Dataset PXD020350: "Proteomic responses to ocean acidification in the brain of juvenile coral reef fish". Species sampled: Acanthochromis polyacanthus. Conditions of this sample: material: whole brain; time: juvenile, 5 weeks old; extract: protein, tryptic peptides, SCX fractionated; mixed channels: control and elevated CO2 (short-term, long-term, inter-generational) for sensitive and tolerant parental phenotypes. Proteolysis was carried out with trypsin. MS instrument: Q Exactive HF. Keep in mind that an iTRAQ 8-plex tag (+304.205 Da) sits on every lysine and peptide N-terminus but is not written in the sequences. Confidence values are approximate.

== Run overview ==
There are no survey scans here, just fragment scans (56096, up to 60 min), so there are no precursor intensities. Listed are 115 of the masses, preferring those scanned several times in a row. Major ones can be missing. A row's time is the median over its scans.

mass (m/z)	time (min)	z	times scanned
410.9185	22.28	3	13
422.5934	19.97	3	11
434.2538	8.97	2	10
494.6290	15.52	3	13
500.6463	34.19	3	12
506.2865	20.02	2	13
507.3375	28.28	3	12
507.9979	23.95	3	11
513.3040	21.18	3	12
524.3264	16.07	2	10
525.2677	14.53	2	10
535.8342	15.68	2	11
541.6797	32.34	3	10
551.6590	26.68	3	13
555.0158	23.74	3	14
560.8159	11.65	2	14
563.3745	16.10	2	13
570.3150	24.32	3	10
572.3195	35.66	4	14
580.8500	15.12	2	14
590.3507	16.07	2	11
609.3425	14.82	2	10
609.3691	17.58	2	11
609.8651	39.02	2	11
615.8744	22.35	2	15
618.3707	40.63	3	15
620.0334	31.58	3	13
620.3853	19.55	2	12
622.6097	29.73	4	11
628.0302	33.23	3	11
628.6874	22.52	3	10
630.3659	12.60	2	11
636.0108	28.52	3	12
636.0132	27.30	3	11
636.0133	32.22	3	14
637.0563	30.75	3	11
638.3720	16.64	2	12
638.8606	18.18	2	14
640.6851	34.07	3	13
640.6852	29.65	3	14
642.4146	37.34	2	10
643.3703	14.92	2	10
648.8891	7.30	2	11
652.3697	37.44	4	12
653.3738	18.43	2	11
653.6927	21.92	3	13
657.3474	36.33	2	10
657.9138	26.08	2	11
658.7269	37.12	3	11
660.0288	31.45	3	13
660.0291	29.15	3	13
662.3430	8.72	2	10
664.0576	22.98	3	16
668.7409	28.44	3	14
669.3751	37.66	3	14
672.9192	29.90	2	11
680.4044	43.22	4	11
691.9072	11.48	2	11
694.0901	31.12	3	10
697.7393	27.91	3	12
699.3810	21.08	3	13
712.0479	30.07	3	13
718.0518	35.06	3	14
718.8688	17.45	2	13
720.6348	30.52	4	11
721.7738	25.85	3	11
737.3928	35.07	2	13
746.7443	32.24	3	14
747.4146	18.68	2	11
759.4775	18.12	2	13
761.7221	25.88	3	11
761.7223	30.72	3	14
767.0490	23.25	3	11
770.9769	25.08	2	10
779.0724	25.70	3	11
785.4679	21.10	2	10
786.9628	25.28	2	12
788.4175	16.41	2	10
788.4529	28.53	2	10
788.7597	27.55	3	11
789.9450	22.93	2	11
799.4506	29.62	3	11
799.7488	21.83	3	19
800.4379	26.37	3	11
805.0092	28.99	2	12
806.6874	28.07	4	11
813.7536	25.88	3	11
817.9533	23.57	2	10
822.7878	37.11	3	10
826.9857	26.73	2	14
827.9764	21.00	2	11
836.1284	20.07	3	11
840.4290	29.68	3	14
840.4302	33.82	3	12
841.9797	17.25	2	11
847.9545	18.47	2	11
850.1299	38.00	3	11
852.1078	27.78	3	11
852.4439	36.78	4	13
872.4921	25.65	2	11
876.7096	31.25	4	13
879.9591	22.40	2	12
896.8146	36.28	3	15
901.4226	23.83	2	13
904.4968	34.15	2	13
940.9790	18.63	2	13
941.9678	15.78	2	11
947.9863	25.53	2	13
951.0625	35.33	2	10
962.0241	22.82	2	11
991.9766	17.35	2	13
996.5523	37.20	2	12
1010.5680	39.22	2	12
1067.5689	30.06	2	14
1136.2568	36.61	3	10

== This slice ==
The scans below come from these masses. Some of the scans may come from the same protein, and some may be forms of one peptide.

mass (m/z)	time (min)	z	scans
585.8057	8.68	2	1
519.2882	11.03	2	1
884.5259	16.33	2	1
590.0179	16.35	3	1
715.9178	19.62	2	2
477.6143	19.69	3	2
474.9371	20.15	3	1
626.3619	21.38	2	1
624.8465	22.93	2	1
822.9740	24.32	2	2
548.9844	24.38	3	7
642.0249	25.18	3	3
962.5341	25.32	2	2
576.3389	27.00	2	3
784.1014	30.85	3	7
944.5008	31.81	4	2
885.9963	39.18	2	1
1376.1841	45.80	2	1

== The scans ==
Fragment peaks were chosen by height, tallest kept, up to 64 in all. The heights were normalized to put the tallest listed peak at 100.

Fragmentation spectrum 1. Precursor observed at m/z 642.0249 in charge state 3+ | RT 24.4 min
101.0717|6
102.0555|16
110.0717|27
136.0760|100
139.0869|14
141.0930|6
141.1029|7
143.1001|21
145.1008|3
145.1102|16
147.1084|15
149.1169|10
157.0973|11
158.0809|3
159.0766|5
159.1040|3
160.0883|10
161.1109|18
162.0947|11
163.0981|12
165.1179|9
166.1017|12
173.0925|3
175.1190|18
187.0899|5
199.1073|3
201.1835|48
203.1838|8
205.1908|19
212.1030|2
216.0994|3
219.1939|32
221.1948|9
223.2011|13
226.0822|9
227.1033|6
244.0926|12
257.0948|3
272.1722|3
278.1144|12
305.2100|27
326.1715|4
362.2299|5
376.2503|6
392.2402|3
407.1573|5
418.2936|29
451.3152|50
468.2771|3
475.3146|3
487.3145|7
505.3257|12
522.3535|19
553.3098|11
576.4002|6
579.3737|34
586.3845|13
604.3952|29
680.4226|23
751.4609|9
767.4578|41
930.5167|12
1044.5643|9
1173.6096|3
Ranked matches:
  ISVYYNEATGAK | 99%
Interpreted peaks:
m/z 451.3152: y1
m/z 522.3535: y2
m/z 579.3737: y3
m/z 680.4226: y4
m/z 751.4609: y5
m/z 418.2936: b1
m/z 505.3257: b2
m/z 604.3952: b3
m/z 767.4578: b4
m/z 930.5167: b5
m/z 1044.5643: b6
m/z 1173.6096: b7
m/z 487.3145: b2-H2O
m/z 586.3845: b3-H2O
m/z 576.4002: a3
m/z 159.0766: internal TG
m/z 173.0925: internal AT
m/z 216.0994: internal NE-CO
m/z 226.0822: internal NE-H2O
m/z 244.0926: internal NE
m/z 278.1144: internal YN
m/z 407.1573: internal YNE
m/z 102.0555: E immonium
m/z 136.0760: Y immonium
m/z 305.2100: tag ion

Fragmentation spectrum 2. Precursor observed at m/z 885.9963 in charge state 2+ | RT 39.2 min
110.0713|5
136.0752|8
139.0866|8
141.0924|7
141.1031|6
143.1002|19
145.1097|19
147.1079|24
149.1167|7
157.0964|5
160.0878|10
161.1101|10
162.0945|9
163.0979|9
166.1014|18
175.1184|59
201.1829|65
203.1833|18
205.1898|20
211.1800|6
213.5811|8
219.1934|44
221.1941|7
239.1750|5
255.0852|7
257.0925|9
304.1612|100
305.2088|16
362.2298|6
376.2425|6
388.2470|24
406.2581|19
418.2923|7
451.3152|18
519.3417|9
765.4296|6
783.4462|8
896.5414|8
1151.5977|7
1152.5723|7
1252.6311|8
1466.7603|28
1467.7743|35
Ranked matches:
  TLTYIITELDER | 99%
Interpreted peaks:
m/z 175.1184: y1
m/z 304.1612: y2
m/z 1151.5977: y9
m/z 1252.6311: y10
m/z 406.2581: b1
m/z 519.3417: b2
m/z 783.4462: b4
m/z 896.5414: b5
m/z 765.4296: b4-H2O
m/z 136.0752: Y immonium
m/z 305.2088: tag ion

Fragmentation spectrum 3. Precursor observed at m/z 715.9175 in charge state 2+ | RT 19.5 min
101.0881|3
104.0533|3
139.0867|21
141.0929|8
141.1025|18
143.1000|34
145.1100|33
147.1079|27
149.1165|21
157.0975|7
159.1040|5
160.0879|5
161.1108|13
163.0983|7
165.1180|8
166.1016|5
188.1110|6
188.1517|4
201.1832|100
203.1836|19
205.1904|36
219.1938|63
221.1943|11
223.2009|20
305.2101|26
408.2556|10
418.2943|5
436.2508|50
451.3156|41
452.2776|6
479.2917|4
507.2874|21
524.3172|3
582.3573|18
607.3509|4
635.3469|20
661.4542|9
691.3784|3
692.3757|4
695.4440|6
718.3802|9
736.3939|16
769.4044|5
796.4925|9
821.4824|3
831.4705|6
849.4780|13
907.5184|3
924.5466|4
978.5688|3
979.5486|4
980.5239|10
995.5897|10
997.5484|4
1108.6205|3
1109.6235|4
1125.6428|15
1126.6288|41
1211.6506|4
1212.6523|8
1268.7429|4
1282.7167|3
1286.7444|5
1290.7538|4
Ranked matches:
  MAQTIMK | 99%
Interpreted peaks:
m/z 451.3156: y1
m/z 582.3573: y2
m/z 695.4440: y3
m/z 796.4925: y4
m/z 924.5466: y5
m/z 995.5897: y6
m/z 436.2508: b1
m/z 507.2874: b2
m/z 635.3469: b3
m/z 736.3939: b4
m/z 849.4780: b5
m/z 980.5239: b6
m/z 907.5184: y5-NH3
m/z 978.5688: y6-NH3
m/z 718.3802: b4-H2O
m/z 831.4705: b5-H2O
m/z 408.2556: a1
m/z 479.2917: a2
m/z 607.3509: a3
m/z 821.4824: a5
m/z 104.0533: M immonium
m/z 305.2101: tag ion

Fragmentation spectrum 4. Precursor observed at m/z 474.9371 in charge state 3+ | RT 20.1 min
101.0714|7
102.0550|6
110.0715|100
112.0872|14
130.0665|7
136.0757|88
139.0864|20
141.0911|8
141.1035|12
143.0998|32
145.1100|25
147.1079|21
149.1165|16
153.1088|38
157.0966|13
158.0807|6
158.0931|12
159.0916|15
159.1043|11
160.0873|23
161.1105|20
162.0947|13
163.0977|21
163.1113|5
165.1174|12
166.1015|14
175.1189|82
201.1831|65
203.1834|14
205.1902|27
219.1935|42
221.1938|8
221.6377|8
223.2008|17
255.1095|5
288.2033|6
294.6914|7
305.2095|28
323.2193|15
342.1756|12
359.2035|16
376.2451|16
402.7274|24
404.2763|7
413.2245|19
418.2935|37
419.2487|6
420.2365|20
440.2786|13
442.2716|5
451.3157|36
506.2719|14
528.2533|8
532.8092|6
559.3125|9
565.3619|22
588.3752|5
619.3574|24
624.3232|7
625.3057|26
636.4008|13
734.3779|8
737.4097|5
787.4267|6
Ranked matches:
  DRIDIFPSR | 99%
Interpreted peaks:
m/z 175.1189: y1
m/z 359.2035: y3
m/z 506.2719: y4
m/z 619.3574: y5
m/z 734.3779: y6
m/z 420.2365: b1
m/z 402.7274: b4²⁺
m/z 532.8092: b6²⁺
m/z 158.0931: y1-NH3
m/z 342.1756: y3-NH3
m/z 559.3125: b2-NH3
m/z 787.4267: b4-NH3
m/z 112.0872: R-NH3 immonium
Probably mixed in: LFAYPDTHR (3+), giving y3 413.2245, y4 528.2533, b2 565.3619, y5 625.3057, b3 636.4008

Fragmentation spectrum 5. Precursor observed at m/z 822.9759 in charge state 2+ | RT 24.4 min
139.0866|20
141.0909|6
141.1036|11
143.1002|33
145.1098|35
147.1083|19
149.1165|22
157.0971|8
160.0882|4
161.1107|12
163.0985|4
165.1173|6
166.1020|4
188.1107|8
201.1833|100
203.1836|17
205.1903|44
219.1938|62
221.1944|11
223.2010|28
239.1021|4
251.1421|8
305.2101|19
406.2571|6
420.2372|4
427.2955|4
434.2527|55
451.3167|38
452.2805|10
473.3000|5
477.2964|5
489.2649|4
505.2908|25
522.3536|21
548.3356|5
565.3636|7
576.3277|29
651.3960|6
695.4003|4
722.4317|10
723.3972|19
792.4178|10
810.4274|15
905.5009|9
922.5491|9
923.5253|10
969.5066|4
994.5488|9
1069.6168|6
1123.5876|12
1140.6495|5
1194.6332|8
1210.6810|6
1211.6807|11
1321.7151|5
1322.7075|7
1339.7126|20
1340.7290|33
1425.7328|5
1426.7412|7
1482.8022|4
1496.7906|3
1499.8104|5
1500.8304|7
Ranked matches:
  EAAFSLAEAK | 99%
Interpreted peaks:
m/z 451.3167: y1
m/z 522.3536: y2
m/z 651.3960: y3
m/z 722.4317: y4
m/z 922.5491: y6
m/z 1069.6168: y7
m/z 1140.6495: y8
m/z 1211.6807: y9
m/z 434.2527: b1
m/z 505.2908: b2
m/z 576.3277: b3
m/z 723.3972: b4
m/z 810.4274: b5
m/z 994.5488: b7
m/z 1123.5876: b8
m/z 1194.6332: b9
m/z 792.4178: b5-H2O
m/z 905.5009: b6-H2O
m/z 406.2571: a1
m/z 477.2964: a2
m/z 548.3356: a3
m/z 695.4003: a4
m/z 305.2101: tag ion

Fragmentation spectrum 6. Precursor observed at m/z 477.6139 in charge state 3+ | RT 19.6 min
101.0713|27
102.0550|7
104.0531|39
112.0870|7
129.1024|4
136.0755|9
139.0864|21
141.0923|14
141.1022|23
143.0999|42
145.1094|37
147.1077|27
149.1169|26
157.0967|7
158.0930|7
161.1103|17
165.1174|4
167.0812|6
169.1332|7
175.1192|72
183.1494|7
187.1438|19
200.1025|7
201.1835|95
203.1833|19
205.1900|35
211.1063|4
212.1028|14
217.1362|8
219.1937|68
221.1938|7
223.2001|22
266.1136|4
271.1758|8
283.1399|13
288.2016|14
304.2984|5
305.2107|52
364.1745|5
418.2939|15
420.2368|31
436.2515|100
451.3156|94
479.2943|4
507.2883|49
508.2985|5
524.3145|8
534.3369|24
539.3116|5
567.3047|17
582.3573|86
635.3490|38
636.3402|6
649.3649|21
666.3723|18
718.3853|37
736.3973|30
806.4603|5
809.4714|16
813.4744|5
The same neutral mass as scan 3, in a different charge state and at about the same time. Shared peaks include that scan's b1, b2, b3, b4, y1 and y2.
Ranked matches:
  MAQTIMK | 99%
Interpreted peaks:
m/z 451.3156: y1
m/z 582.3573: y2
m/z 436.2515: b1
m/z 507.2883: b2
m/z 635.3490: b3
m/z 736.3973: b4
m/z 718.3853: b4-H2O
m/z 479.2943: a2
m/z 101.0713: Q immonium
m/z 104.0531: M immonium
m/z 305.2107: tag ion

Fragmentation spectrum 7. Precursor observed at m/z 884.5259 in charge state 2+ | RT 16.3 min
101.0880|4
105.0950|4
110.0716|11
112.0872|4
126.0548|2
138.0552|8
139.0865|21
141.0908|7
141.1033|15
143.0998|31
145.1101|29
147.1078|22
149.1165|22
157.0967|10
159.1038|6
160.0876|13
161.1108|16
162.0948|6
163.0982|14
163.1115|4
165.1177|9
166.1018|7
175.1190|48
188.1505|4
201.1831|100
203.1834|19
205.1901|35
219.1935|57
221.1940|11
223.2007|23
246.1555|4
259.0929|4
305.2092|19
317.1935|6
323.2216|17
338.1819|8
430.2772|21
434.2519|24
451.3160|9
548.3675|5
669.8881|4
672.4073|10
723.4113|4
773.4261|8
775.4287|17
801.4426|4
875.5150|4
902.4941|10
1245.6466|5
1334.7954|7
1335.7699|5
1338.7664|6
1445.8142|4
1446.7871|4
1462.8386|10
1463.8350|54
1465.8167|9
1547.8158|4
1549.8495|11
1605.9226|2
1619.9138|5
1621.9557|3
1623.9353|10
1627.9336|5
Ranked matches:
  EKTELEIAAR | 99%
Interpreted peaks:
m/z 175.1190: y1
m/z 246.1555: y2
m/z 317.1935: y3
m/z 430.2772: y4
m/z 672.4073: y6
m/z 801.4426: y7
m/z 902.4941: y8
m/z 1334.7954: y9
m/z 434.2519: b1
m/z 1338.7664: b6
m/z 669.8881: b6²⁺
m/z 875.5150: parent-H2O²⁺
m/z 112.0872: R-NH3 immonium

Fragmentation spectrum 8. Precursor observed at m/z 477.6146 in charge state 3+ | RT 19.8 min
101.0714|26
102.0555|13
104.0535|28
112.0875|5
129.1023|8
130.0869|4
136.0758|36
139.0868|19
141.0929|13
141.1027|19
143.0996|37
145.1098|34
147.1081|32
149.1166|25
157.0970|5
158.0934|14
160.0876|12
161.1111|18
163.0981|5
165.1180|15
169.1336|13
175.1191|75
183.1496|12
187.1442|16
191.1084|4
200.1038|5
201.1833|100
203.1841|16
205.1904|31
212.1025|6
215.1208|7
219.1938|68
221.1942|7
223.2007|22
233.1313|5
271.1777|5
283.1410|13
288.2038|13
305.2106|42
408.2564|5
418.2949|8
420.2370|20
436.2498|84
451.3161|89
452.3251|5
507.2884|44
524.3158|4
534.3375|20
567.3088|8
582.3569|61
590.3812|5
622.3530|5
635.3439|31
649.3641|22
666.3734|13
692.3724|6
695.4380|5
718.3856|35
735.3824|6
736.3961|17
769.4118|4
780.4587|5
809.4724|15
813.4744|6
The same neutral mass as scan 3, at another charge and at about the same time. The peaks in common include scan 3's b1, b2, b3, b4, y1, y2 and y3.
Ranked matches:
  MAQTIMK | 99%
Interpreted peaks:
m/z 451.3161: y1
m/z 582.3569: y2
m/z 695.4380: y3
m/z 436.2498: b1
m/z 507.2884: b2
m/z 635.3439: b3
m/z 736.3961: b4
m/z 718.3856: b4-H2O
m/z 408.2564: a1
m/z 101.0714: Q immonium
m/z 104.0535: M immonium
m/z 305.2106: tag ion

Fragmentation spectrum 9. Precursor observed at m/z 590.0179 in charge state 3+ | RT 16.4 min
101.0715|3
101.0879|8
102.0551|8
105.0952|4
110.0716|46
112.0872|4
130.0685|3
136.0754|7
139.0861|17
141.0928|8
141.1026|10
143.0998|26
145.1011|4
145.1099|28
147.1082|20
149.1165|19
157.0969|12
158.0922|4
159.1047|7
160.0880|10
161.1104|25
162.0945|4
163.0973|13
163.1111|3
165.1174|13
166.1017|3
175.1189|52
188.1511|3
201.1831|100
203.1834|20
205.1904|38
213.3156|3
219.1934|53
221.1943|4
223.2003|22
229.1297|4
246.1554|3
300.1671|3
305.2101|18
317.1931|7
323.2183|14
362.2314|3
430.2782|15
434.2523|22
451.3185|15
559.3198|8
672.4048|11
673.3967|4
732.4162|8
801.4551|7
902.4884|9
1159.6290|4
Same neutral mass as scan 7, in a different charge state and at about the same time. Shared peaks include that scan's b1, y1, y2, y3, y4, y6, y7 and y8.
Ranked matches:
  EKTELEIAAR | 99%
Interpreted peaks:
m/z 175.1189: y1
m/z 246.1554: y2
m/z 317.1931: y3
m/z 430.2782: y4
m/z 559.3198: y5
m/z 672.4048: y6
m/z 801.4551: y7
m/z 902.4884: y8
m/z 434.2523: b1
m/z 158.0922: y1-NH3
m/z 229.1297: y2-NH3
m/z 300.1671: y3-NH3
m/z 102.0551: E immonium
m/z 112.0872: R-NH3 immonium
m/z 305.2101: tag ion

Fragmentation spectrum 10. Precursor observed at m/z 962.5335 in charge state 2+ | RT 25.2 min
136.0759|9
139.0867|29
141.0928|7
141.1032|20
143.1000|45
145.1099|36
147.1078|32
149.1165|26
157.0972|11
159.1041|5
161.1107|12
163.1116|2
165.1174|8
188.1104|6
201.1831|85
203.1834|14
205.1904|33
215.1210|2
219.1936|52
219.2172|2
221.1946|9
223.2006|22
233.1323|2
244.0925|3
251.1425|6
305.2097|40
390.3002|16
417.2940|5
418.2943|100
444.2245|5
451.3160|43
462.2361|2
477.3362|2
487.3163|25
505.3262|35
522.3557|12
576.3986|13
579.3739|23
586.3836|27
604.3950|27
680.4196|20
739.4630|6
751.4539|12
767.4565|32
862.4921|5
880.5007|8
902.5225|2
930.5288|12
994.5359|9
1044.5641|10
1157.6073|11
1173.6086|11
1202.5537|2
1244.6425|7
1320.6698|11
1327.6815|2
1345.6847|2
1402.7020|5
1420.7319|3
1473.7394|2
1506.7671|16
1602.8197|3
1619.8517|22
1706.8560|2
Same neutral mass as scan 1, in a different charge state. Shared peaks include that scan's b5, b6, b7, y1, y2, y3, y4 and y5.
Ranked matches:
  ISVYYNEATGAK | 99%
Interpreted peaks:
m/z 451.3160: y1
m/z 522.3557: y2
m/z 579.3739: y3
m/z 680.4196: y4
m/z 751.4539: y5
m/z 880.5007: y6
m/z 994.5359: y7
m/z 1157.6073: y8
m/z 1320.6698: y9
m/z 1506.7671: y11
m/z 418.2943: b1
m/z 505.3262: b2
m/z 604.3950: b3
m/z 767.4565: b4
m/z 930.5288: b5
m/z 1044.5641: b6
m/z 1173.6086: b7
m/z 1244.6425: b8
m/z 1345.6847: b9
m/z 1402.7020: b10
m/z 1473.7394: b11
m/z 862.4921: y6-H2O
m/z 487.3163: b2-H2O
m/z 586.3836: b3-H2O
m/z 1327.6815: b9-H2O
m/z 390.3002: a1
m/z 477.3362: a2
m/z 576.3986: a3
m/z 739.4630: a4
m/z 902.5225: a5
m/z 244.0925: internal NE
m/z 136.0759: Y immonium
m/z 305.2097: tag ion

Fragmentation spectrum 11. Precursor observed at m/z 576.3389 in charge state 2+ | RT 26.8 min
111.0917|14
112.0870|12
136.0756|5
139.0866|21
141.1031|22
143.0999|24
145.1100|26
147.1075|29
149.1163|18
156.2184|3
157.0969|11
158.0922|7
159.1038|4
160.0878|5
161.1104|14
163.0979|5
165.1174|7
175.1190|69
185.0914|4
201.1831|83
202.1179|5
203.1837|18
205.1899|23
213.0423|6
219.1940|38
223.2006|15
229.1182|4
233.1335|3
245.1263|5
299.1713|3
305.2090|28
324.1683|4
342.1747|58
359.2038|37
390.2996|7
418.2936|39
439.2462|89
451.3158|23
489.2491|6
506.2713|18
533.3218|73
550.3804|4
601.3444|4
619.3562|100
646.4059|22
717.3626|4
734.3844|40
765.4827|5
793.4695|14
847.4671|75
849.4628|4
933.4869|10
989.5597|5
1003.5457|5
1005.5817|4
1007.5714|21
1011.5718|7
Against scan 4, the neutral mass is about 271.13 Da lighter. Recurring here: that scan's y1, y3, y4, y5 and y6.
Ranked matches:
  IDIFPSR | 99%
Interpreted peaks:
m/z 175.1190: y1
m/z 359.2038: y3
m/z 506.2713: y4
m/z 619.3562: y5
m/z 734.3844: y6
m/z 418.2936: b1
m/z 533.3218: b2
m/z 646.4059: b3
m/z 793.4695: b4
m/z 158.0922: y1-NH3
m/z 245.1263: y2-NH3
m/z 342.1747: y3-NH3
m/z 489.2491: y4-NH3
m/z 601.3444: y5-H2O
m/z 717.3626: y6-NH3
m/z 390.2996: a1
m/z 765.4827: a4
m/z 157.0969: internal PS-CO
m/z 185.0914: internal PS
m/z 229.1182: internal DI
m/z 112.0870: R-NH3 immonium

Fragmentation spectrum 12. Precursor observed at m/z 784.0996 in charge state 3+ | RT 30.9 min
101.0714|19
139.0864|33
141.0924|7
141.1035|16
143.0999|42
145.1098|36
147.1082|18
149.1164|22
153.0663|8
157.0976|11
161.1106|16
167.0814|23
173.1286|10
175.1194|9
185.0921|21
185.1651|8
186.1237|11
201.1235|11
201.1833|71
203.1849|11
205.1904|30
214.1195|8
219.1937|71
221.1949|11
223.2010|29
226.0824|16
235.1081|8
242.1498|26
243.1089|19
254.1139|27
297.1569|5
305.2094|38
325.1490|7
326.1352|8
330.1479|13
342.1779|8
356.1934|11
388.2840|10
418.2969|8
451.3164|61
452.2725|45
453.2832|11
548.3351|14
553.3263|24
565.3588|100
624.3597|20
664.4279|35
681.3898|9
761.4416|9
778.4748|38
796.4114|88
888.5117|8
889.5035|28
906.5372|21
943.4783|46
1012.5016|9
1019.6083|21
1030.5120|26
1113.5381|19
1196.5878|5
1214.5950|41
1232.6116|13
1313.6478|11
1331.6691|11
Ranked matches:
  FTAGDFSTTVIQNVNK | 99%
Interpreted peaks:
m/z 451.3164: y1
m/z 565.3588: y2
m/z 664.4279: y3
m/z 778.4748: y4
m/z 906.5372: y5
m/z 1019.6083: y6
m/z 452.2725: b1
m/z 553.3263: b2
m/z 624.3597: b3
m/z 681.3898: b4
m/z 796.4114: b5
m/z 943.4783: b6
m/z 1030.5120: b7
m/z 1232.6116: b9
m/z 1331.6691: b10
m/z 548.3351: y2-NH3
m/z 761.4416: y4-NH3
m/z 889.5035: y5-NH3
m/z 1012.5016: b7-H2O
m/z 1113.5381: b8-H2O
m/z 1214.5950: b9-H2O
m/z 1313.6478: b10-H2O
m/z 173.1286: internal TV-CO
m/z 186.1237: internal NV-CO
m/z 201.1235: internal TV
m/z 214.1195: internal NV
m/z 235.1081: internal FS
m/z 242.1498: internal IQ
m/z 243.1089: internal QN
m/z 342.1779: internal QNV
m/z 356.1934: internal IQN
m/z 101.0714: Q immonium
m/z 305.2094: tag ion

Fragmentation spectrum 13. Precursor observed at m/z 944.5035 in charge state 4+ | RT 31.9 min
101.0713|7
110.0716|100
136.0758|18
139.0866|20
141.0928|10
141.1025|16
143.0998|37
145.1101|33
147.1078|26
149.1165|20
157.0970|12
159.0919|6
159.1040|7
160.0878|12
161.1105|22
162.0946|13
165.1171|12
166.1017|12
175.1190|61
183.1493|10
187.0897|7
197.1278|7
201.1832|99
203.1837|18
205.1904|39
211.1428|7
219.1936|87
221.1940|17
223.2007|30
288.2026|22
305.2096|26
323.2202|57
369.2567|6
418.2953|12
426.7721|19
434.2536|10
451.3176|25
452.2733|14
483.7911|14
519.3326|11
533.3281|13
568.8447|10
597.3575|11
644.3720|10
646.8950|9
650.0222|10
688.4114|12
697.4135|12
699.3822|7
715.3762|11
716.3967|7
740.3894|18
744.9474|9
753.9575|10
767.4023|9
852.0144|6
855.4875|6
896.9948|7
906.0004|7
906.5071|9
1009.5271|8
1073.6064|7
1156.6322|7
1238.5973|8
Ranked matches:
  KDNVAGVTLPVFEHYQEGGDSYELTGLAR via the M+1 peak | 85%
Interpreted peaks:
m/z 175.1190: y1
m/z 1009.5271: y9
m/z 1238.5973: y12
m/z 369.2567: b1²⁺
m/z 426.7721: b2²⁺
m/z 483.7911: b3²⁺
m/z 533.3281: b4²⁺
m/z 568.8447: b5²⁺
m/z 597.3575: b6²⁺
m/z 646.8950: b7²⁺
m/z 697.4135: b8²⁺
m/z 753.9575: b9²⁺
m/z 852.0144: b11²⁺
m/z 688.4114: b8-H2O²⁺
m/z 744.9474: b9-H2O²⁺
m/z 101.0713: Q immonium
m/z 110.0716: H immonium
m/z 136.0758: Y immonium
m/z 305.2096: tag ion

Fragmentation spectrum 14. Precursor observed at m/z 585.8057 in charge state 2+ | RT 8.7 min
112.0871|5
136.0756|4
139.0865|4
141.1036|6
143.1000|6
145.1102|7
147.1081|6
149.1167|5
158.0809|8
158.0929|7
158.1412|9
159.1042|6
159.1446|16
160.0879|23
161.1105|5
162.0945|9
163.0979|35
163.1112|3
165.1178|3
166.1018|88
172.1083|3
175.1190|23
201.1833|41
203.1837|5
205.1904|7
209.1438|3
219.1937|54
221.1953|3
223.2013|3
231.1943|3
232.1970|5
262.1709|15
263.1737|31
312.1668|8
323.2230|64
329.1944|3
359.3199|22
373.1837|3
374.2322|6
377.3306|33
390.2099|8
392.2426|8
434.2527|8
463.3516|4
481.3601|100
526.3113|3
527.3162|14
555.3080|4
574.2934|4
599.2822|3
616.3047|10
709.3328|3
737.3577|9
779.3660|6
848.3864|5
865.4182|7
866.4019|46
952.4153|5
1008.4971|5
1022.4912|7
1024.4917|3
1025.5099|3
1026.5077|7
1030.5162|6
Ranked matches:
  EYSASPGR | 70%
  SYPETGGR | 5%
Interpreted peaks for the first candidate:
m/z 175.1190: y1
m/z 329.1944: y3
m/z 574.2934: y6
m/z 737.3577: y7
m/z 434.2527: b1
m/z 158.0929: y1-NH3
m/z 312.1668: y3-NH3
m/z 112.0871: R-NH3 immonium
m/z 136.0756: Y immonium

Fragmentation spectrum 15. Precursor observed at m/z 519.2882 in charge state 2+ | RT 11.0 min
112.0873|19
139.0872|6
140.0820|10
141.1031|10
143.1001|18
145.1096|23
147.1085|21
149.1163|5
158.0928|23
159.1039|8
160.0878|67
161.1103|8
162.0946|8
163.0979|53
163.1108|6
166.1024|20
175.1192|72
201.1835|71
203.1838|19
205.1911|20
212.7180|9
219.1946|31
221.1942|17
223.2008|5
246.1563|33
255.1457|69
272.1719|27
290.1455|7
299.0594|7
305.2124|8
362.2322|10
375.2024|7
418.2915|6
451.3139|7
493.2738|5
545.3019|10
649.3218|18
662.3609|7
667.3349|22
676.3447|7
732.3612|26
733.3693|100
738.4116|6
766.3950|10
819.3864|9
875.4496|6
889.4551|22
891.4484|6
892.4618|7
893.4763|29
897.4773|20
Ranked matches:
  GMSSVPR | 98%
Interpreted peaks:
m/z 175.1192: y1
m/z 272.1719: y2
m/z 545.3019: y5
m/z 676.3447: y6
m/z 362.2322: b1
m/z 493.2738: b2
m/z 667.3349: b4
m/z 766.3950: b5
m/z 158.0928: y1-NH3
m/z 255.1457: y2-NH3
m/z 649.3218: b4-H2O
m/z 738.4116: a5
m/z 112.0873: R-NH3 immonium
m/z 305.2124: tag ion

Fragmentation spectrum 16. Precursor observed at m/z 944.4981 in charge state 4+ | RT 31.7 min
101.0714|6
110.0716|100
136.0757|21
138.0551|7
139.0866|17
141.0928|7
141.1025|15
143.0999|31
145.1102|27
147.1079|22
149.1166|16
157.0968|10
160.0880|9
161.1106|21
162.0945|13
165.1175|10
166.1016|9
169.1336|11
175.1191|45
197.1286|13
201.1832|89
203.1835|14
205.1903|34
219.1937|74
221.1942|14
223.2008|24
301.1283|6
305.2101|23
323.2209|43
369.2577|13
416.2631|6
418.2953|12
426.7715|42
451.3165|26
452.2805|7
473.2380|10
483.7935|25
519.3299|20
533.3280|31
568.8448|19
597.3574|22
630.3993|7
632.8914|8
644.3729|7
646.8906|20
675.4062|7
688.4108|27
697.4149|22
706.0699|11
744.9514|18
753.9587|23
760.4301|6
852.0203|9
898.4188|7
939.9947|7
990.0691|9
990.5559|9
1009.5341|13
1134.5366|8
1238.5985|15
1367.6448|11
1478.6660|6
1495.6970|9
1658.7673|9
Ranked matches:
  KDNVAGVTLPVFEHYQEGGDSYELTGLAR via the M+1 peak | 99%
Interpreted peaks:
m/z 175.1191: y1
m/z 416.2631: y4
m/z 630.3993: y6
m/z 1009.5341: y9
m/z 1238.5985: y12
m/z 1367.6448: y13
m/z 1495.6970: y14
m/z 1658.7673: y15
m/z 898.4188: y16²⁺
m/z 1134.5366: y20²⁺
m/z 369.2577: b1²⁺
m/z 426.7715: b2²⁺
m/z 483.7935: b3²⁺
m/z 533.3280: b4²⁺
m/z 568.8448: b5²⁺
m/z 597.3574: b6²⁺
m/z 646.8906: b7²⁺
m/z 697.4149: b8²⁺
m/z 753.9587: b9²⁺
m/z 852.0203: b11²⁺
m/z 990.0691: b13²⁺
m/z 706.0699: b14³⁺
m/z 760.4301: b15³⁺
m/z 1478.6660: y14-NH3
m/z 688.4108: b8-H2O²⁺
m/z 744.9514: b9-H2O²⁺
m/z 939.9947: parent-NH3⁴⁺
m/z 157.0968: internal GV
m/z 169.1336: internal PV-CO
m/z 197.1286: internal PV
m/z 301.1283: internal HY
m/z 473.2380: internal PVFE
m/z 101.0714: Q immonium
m/z 110.0716: H immonium
m/z 136.0757: Y immonium
m/z 305.2101: tag ion

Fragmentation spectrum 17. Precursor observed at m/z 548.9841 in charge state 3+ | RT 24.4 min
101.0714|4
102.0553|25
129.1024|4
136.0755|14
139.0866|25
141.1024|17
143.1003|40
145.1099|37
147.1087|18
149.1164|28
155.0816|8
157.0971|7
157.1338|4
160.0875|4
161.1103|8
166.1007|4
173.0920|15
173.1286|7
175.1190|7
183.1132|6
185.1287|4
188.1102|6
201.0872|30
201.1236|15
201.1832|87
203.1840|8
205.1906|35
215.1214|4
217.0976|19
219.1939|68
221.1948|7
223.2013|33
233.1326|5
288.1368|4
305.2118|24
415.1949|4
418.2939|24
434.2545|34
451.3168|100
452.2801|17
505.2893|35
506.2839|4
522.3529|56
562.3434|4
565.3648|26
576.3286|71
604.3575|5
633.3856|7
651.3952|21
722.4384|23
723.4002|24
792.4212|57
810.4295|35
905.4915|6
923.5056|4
Same neutral mass as scan 5, at another charge and at about the same time. Shared peaks include scan 5's b2, b3, b4, b5, y1, y2, y3 and y4.
Ranked matches:
  EAAFSLAEAK | 99%
Interpreted peaks:
m/z 451.3168: y1
m/z 522.3529: y2
m/z 651.3952: y3
m/z 722.4384: y4
m/z 434.2545: b1
m/z 505.2893: b2
m/z 576.3286: b3
m/z 723.4002: b4
m/z 810.4295: b5
m/z 923.5056: b6
m/z 633.3856: y3-H2O
m/z 792.4212: b5-H2O
m/z 905.4915: b6-H2O
m/z 102.0553: E immonium
m/z 305.2118: tag ion

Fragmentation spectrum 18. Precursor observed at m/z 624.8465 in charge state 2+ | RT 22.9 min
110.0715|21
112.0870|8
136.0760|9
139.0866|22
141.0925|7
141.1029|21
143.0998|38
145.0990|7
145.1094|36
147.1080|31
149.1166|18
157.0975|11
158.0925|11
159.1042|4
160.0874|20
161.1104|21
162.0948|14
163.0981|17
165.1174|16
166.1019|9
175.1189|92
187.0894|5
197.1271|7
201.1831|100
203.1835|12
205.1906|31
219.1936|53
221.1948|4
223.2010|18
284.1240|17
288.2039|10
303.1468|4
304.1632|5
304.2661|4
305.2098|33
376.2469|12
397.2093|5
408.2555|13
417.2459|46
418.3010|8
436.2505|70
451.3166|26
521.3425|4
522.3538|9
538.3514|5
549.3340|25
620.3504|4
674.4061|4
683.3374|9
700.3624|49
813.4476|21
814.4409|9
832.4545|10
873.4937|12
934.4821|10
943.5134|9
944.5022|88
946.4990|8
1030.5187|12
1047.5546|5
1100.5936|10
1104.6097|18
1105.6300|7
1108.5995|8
Ranked matches:
  MIPADLER | 99%
Interpreted peaks:
m/z 175.1189: y1
m/z 304.1632: y2
m/z 417.2459: y3
m/z 700.3624: y6
m/z 813.4476: y7
m/z 436.2505: b1
m/z 549.3340: b2
m/z 832.4545: b5
m/z 158.0925: y1-NH3
m/z 683.3374: y6-NH3
m/z 814.4409: b5-H2O
m/z 408.2555: a1
m/z 521.3425: a2
m/z 284.1240: internal PAD
m/z 397.2093: internal IPAD
m/z 112.0870: R-NH3 immonium

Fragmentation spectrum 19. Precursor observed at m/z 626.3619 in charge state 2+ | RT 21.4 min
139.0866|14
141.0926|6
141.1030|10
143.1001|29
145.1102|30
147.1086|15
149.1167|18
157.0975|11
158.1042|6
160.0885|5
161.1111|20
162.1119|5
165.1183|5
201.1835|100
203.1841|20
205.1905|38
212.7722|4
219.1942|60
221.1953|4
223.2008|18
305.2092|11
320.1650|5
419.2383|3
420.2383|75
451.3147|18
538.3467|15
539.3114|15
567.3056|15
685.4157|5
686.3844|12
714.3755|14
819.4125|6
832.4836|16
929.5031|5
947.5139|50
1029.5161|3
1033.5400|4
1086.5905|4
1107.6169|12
Ranked matches:
  DFHFLLR | 30%
  DFFHLLR | 10%
Interpreted peaks for the first candidate:
m/z 685.4157: y5
m/z 832.4836: y6
m/z 420.2383: b1
m/z 567.3056: b2
m/z 539.3114: b6²⁺

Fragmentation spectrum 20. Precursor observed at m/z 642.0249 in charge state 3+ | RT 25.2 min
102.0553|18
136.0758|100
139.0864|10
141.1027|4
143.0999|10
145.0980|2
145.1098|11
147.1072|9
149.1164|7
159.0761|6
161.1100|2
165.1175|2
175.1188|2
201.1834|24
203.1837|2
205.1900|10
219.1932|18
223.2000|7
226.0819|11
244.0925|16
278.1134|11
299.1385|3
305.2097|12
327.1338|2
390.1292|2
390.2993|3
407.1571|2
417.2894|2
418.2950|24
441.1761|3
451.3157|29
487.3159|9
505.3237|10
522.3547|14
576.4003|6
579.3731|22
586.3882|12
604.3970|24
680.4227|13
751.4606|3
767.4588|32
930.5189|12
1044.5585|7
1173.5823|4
The same precursor as scan 1. Recurring here: scan 1's b4, b5, b6, y1, y2, y3, y4 and y5.
Ranked matches:
  ISVYYNEATGAK | 99%
Interpreted peaks:
m/z 451.3157: y1
m/z 522.3547: y2
m/z 579.3731: y3
m/z 680.4227: y4
m/z 751.4606: y5
m/z 418.2950: b1
m/z 505.3237: b2
m/z 604.3970: b3
m/z 767.4588: b4
m/z 930.5189: b5
m/z 1044.5585: b6
m/z 487.3159: b2-H2O
m/z 586.3882: b3-H2O
m/z 390.2993: a1
m/z 576.4003: a3
m/z 159.0761: internal TG
m/z 226.0819: internal NE-H2O
m/z 244.0925: internal NE
m/z 278.1134: internal YN
m/z 299.1385: internal YY-CO
m/z 327.1338: internal YY
m/z 407.1571: internal YNE
m/z 441.1761: internal YYN
m/z 102.0553: E immonium
m/z 136.0758: Y immonium
m/z 305.2097: tag ion

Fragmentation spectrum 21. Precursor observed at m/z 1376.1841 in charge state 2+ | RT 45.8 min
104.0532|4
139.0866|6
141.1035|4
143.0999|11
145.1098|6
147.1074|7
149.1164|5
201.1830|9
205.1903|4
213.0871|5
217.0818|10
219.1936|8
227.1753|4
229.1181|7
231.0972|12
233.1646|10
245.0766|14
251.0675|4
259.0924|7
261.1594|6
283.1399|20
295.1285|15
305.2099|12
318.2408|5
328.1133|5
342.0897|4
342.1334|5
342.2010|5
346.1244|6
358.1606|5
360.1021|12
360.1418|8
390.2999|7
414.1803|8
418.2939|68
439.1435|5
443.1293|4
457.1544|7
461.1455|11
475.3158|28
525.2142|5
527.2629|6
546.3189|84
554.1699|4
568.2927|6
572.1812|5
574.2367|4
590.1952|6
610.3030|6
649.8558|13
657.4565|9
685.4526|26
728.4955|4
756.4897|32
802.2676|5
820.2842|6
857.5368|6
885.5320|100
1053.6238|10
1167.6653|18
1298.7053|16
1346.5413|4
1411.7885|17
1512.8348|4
Ranked matches:
  LGPIAEPANMLTEETDEDLLFE | 99%
Interpreted peaks:
m/z 295.1285: y2
m/z 418.2939: b1
m/z 475.3158: b2
m/z 685.4526: b4
m/z 756.4897: b5
m/z 885.5320: b6
m/z 1053.6238: b8
m/z 1167.6653: b9
m/z 1298.7053: b10
m/z 1411.7885: b11
m/z 1512.8348: b12
m/z 390.2999: a1
m/z 657.4565: a4
m/z 728.4955: a5
m/z 857.5368: a6
m/z 213.0871: internal TE-H2O
m/z 217.0818: internal TD
m/z 227.1753: internal LL
m/z 229.1181: internal DL
m/z 231.0972: internal TE
m/z 233.1646: internal LF-CO
m/z 245.0766: internal DE
m/z 259.0924: internal EE
m/z 261.1594: internal LF
m/z 283.1399: internal PAN
m/z 328.1133: internal ETD-H2O
m/z 342.0897: internal DED-H2O
m/z 342.2010: internal DLL
m/z 346.1244: internal ETD
m/z 358.1606: internal EDL
m/z 360.1021: internal DED
m/z 360.1418: internal TEE
m/z 414.1803: internal PANM
m/z 527.2629: internal PANML
m/z 104.0532: M immonium
m/z 305.2099: tag ion

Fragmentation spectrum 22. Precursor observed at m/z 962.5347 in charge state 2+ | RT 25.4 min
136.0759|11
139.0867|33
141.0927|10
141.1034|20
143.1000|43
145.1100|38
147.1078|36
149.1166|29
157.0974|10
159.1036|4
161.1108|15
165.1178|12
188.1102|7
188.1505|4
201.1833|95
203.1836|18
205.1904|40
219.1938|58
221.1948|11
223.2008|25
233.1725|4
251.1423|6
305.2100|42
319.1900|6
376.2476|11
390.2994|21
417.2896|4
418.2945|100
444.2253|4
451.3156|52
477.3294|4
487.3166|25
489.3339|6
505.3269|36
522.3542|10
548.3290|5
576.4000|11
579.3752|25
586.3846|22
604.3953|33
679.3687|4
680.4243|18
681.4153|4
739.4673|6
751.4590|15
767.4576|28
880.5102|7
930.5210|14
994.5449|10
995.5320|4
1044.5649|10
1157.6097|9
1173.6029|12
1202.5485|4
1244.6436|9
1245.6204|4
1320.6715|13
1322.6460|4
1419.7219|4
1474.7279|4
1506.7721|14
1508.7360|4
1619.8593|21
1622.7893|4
Same neutral mass as scan 1, in a different charge state. Recurring here: scan 1's b5, b6, b7, y1, y2, y3, y4 and y5.
Ranked matches:
  ISVYYNEATGAK | 99%
Interpreted peaks:
m/z 451.3156: y1
m/z 522.3542: y2
m/z 579.3752: y3
m/z 680.4243: y4
m/z 751.4590: y5
m/z 880.5102: y6
m/z 994.5449: y7
m/z 1157.6097: y8
m/z 1320.6715: y9
m/z 1506.7721: y11
m/z 418.2945: b1
m/z 505.3269: b2
m/z 604.3953: b3
m/z 767.4576: b4
m/z 930.5210: b5
m/z 1044.5649: b6
m/z 1173.6029: b7
m/z 1244.6436: b8
m/z 487.3166: b2-H2O
m/z 586.3846: b3-H2O
m/z 390.2994: a1
m/z 477.3294: a2
m/z 576.4000: a3
m/z 739.4673: a4
m/z 136.0759: Y immonium
m/z 305.2100: tag ion

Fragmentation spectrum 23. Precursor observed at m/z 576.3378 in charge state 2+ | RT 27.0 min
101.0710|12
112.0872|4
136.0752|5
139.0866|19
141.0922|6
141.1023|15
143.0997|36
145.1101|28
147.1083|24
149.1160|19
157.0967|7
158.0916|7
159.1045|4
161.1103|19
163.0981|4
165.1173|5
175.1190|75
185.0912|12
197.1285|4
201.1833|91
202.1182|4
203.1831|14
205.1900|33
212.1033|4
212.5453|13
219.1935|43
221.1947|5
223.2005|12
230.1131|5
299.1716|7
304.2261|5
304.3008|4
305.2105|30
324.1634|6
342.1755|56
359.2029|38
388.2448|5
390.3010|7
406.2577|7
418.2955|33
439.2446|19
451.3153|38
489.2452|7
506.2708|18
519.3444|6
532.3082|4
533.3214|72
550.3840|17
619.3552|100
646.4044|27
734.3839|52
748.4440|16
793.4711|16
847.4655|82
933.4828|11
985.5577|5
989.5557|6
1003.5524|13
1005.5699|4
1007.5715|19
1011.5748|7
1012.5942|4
Same precursor as scan 11 and at about the same time. The peaks in common include that scan's b2, b3, b4, y1, y3, y4, y5 and y6.
Ranked matches:
  IDIFPSR | 99%
Interpreted peaks:
m/z 175.1190: y1
m/z 359.2029: y3
m/z 506.2708: y4
m/z 619.3552: y5
m/z 734.3839: y6
m/z 418.2955: b1
m/z 533.3214: b2
m/z 646.4044: b3
m/z 793.4711: b4
m/z 158.0916: y1-NH3
m/z 342.1755: y3-NH3
m/z 489.2452: y4-NH3
m/z 390.3010: a1
m/z 112.0872: R-NH3 immonium
m/z 305.2105: tag ion

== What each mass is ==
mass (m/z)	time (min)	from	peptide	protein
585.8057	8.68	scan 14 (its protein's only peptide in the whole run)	EYSASPGR (uncertain)	ADP-ribosylhydrolase ARH3 (A0A3Q1G7B9), if the peptide is right (rests on one peptide)
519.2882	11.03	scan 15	GMSSVPR	Glutamate decarboxylase 2 (A0A3Q1H1P7)
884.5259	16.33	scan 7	EKTELEIAAR	V-type proton ATPase subunit D (A0A3Q1G6C8)
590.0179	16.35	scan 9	EKTELEIAAR	V-type proton ATPase subunit D (A0A3Q1G6C8)
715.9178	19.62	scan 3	MAQTIMK	V-type proton ATPase subunit D (A0A3Q1G6C8)
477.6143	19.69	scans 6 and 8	MAQTIMK	V-type proton ATPase subunit D (A0A3Q1G6C8)
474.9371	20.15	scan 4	DRIDIFPSR	V-type proton ATPase subunit D (A0A3Q1G6C8)
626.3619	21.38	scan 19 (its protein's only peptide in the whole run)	DFHFLLR (only a guess)	NAD(P)H oxidase (H2O2-forming) (A0A3Q1GDW1), if the peptide is right (rests on one peptide)
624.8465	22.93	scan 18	MIPADLER	Glutamate decarboxylase 2 (A0A3Q1H1P7)
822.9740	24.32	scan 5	EAAFSLAEAK	V-type proton ATPase subunit D (A0A3Q1G6C8)
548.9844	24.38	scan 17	EAAFSLAEAK	V-type proton ATPase subunit D (A0A3Q1G6C8)
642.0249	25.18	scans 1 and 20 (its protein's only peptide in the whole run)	ISVYYNEATGAK	Tubulin/FtsZ GTPase domain-containing protein (A0A3Q1F900) (rests on one peptide)
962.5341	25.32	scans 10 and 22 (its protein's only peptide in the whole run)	ISVYYNEATGAK	Tubulin/FtsZ GTPase domain-containing protein (A0A3Q1F900) (rests on one peptide)
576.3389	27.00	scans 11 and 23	IDIFPSR	V-type proton ATPase subunit D (A0A3Q1G6C8)
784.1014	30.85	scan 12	FTAGDFSTTVIQNVNK	V-type proton ATPase subunit D (A0A3Q1G6C8)
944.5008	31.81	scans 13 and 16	KDNVAGVTLPVFEHYQEGGDSYELTGLAR via the M+1 peak	V-type proton ATPase subunit D (A0A3Q1G6C8)
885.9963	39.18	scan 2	TLTYIITELDER	V-type proton ATPase subunit D (A0A3Q1G6C8)
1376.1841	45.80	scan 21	LGPIAEPANMLTEETDEDLLFE	V-type proton ATPase subunit D (A0A3Q1G6C8)

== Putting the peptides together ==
- Scans 2, 3, 4, 5, 6, 7, 8, 9, 11, 12, 13, 16, 17, 21 and 23: 9 peptides of V-type proton ATPase subunit D (A0A3Q1G6C8). These scans cover residues 5-20, 64-89, 98-126, 183-194, 214-223 and 227-248 of its 248 residues.
- Scans 15 and 18: 2 peptides of Glutamate decarboxylase 2 (A0A3Q1H1P7). These scans cover residues 266-272 and 310-317 of its 585 residues.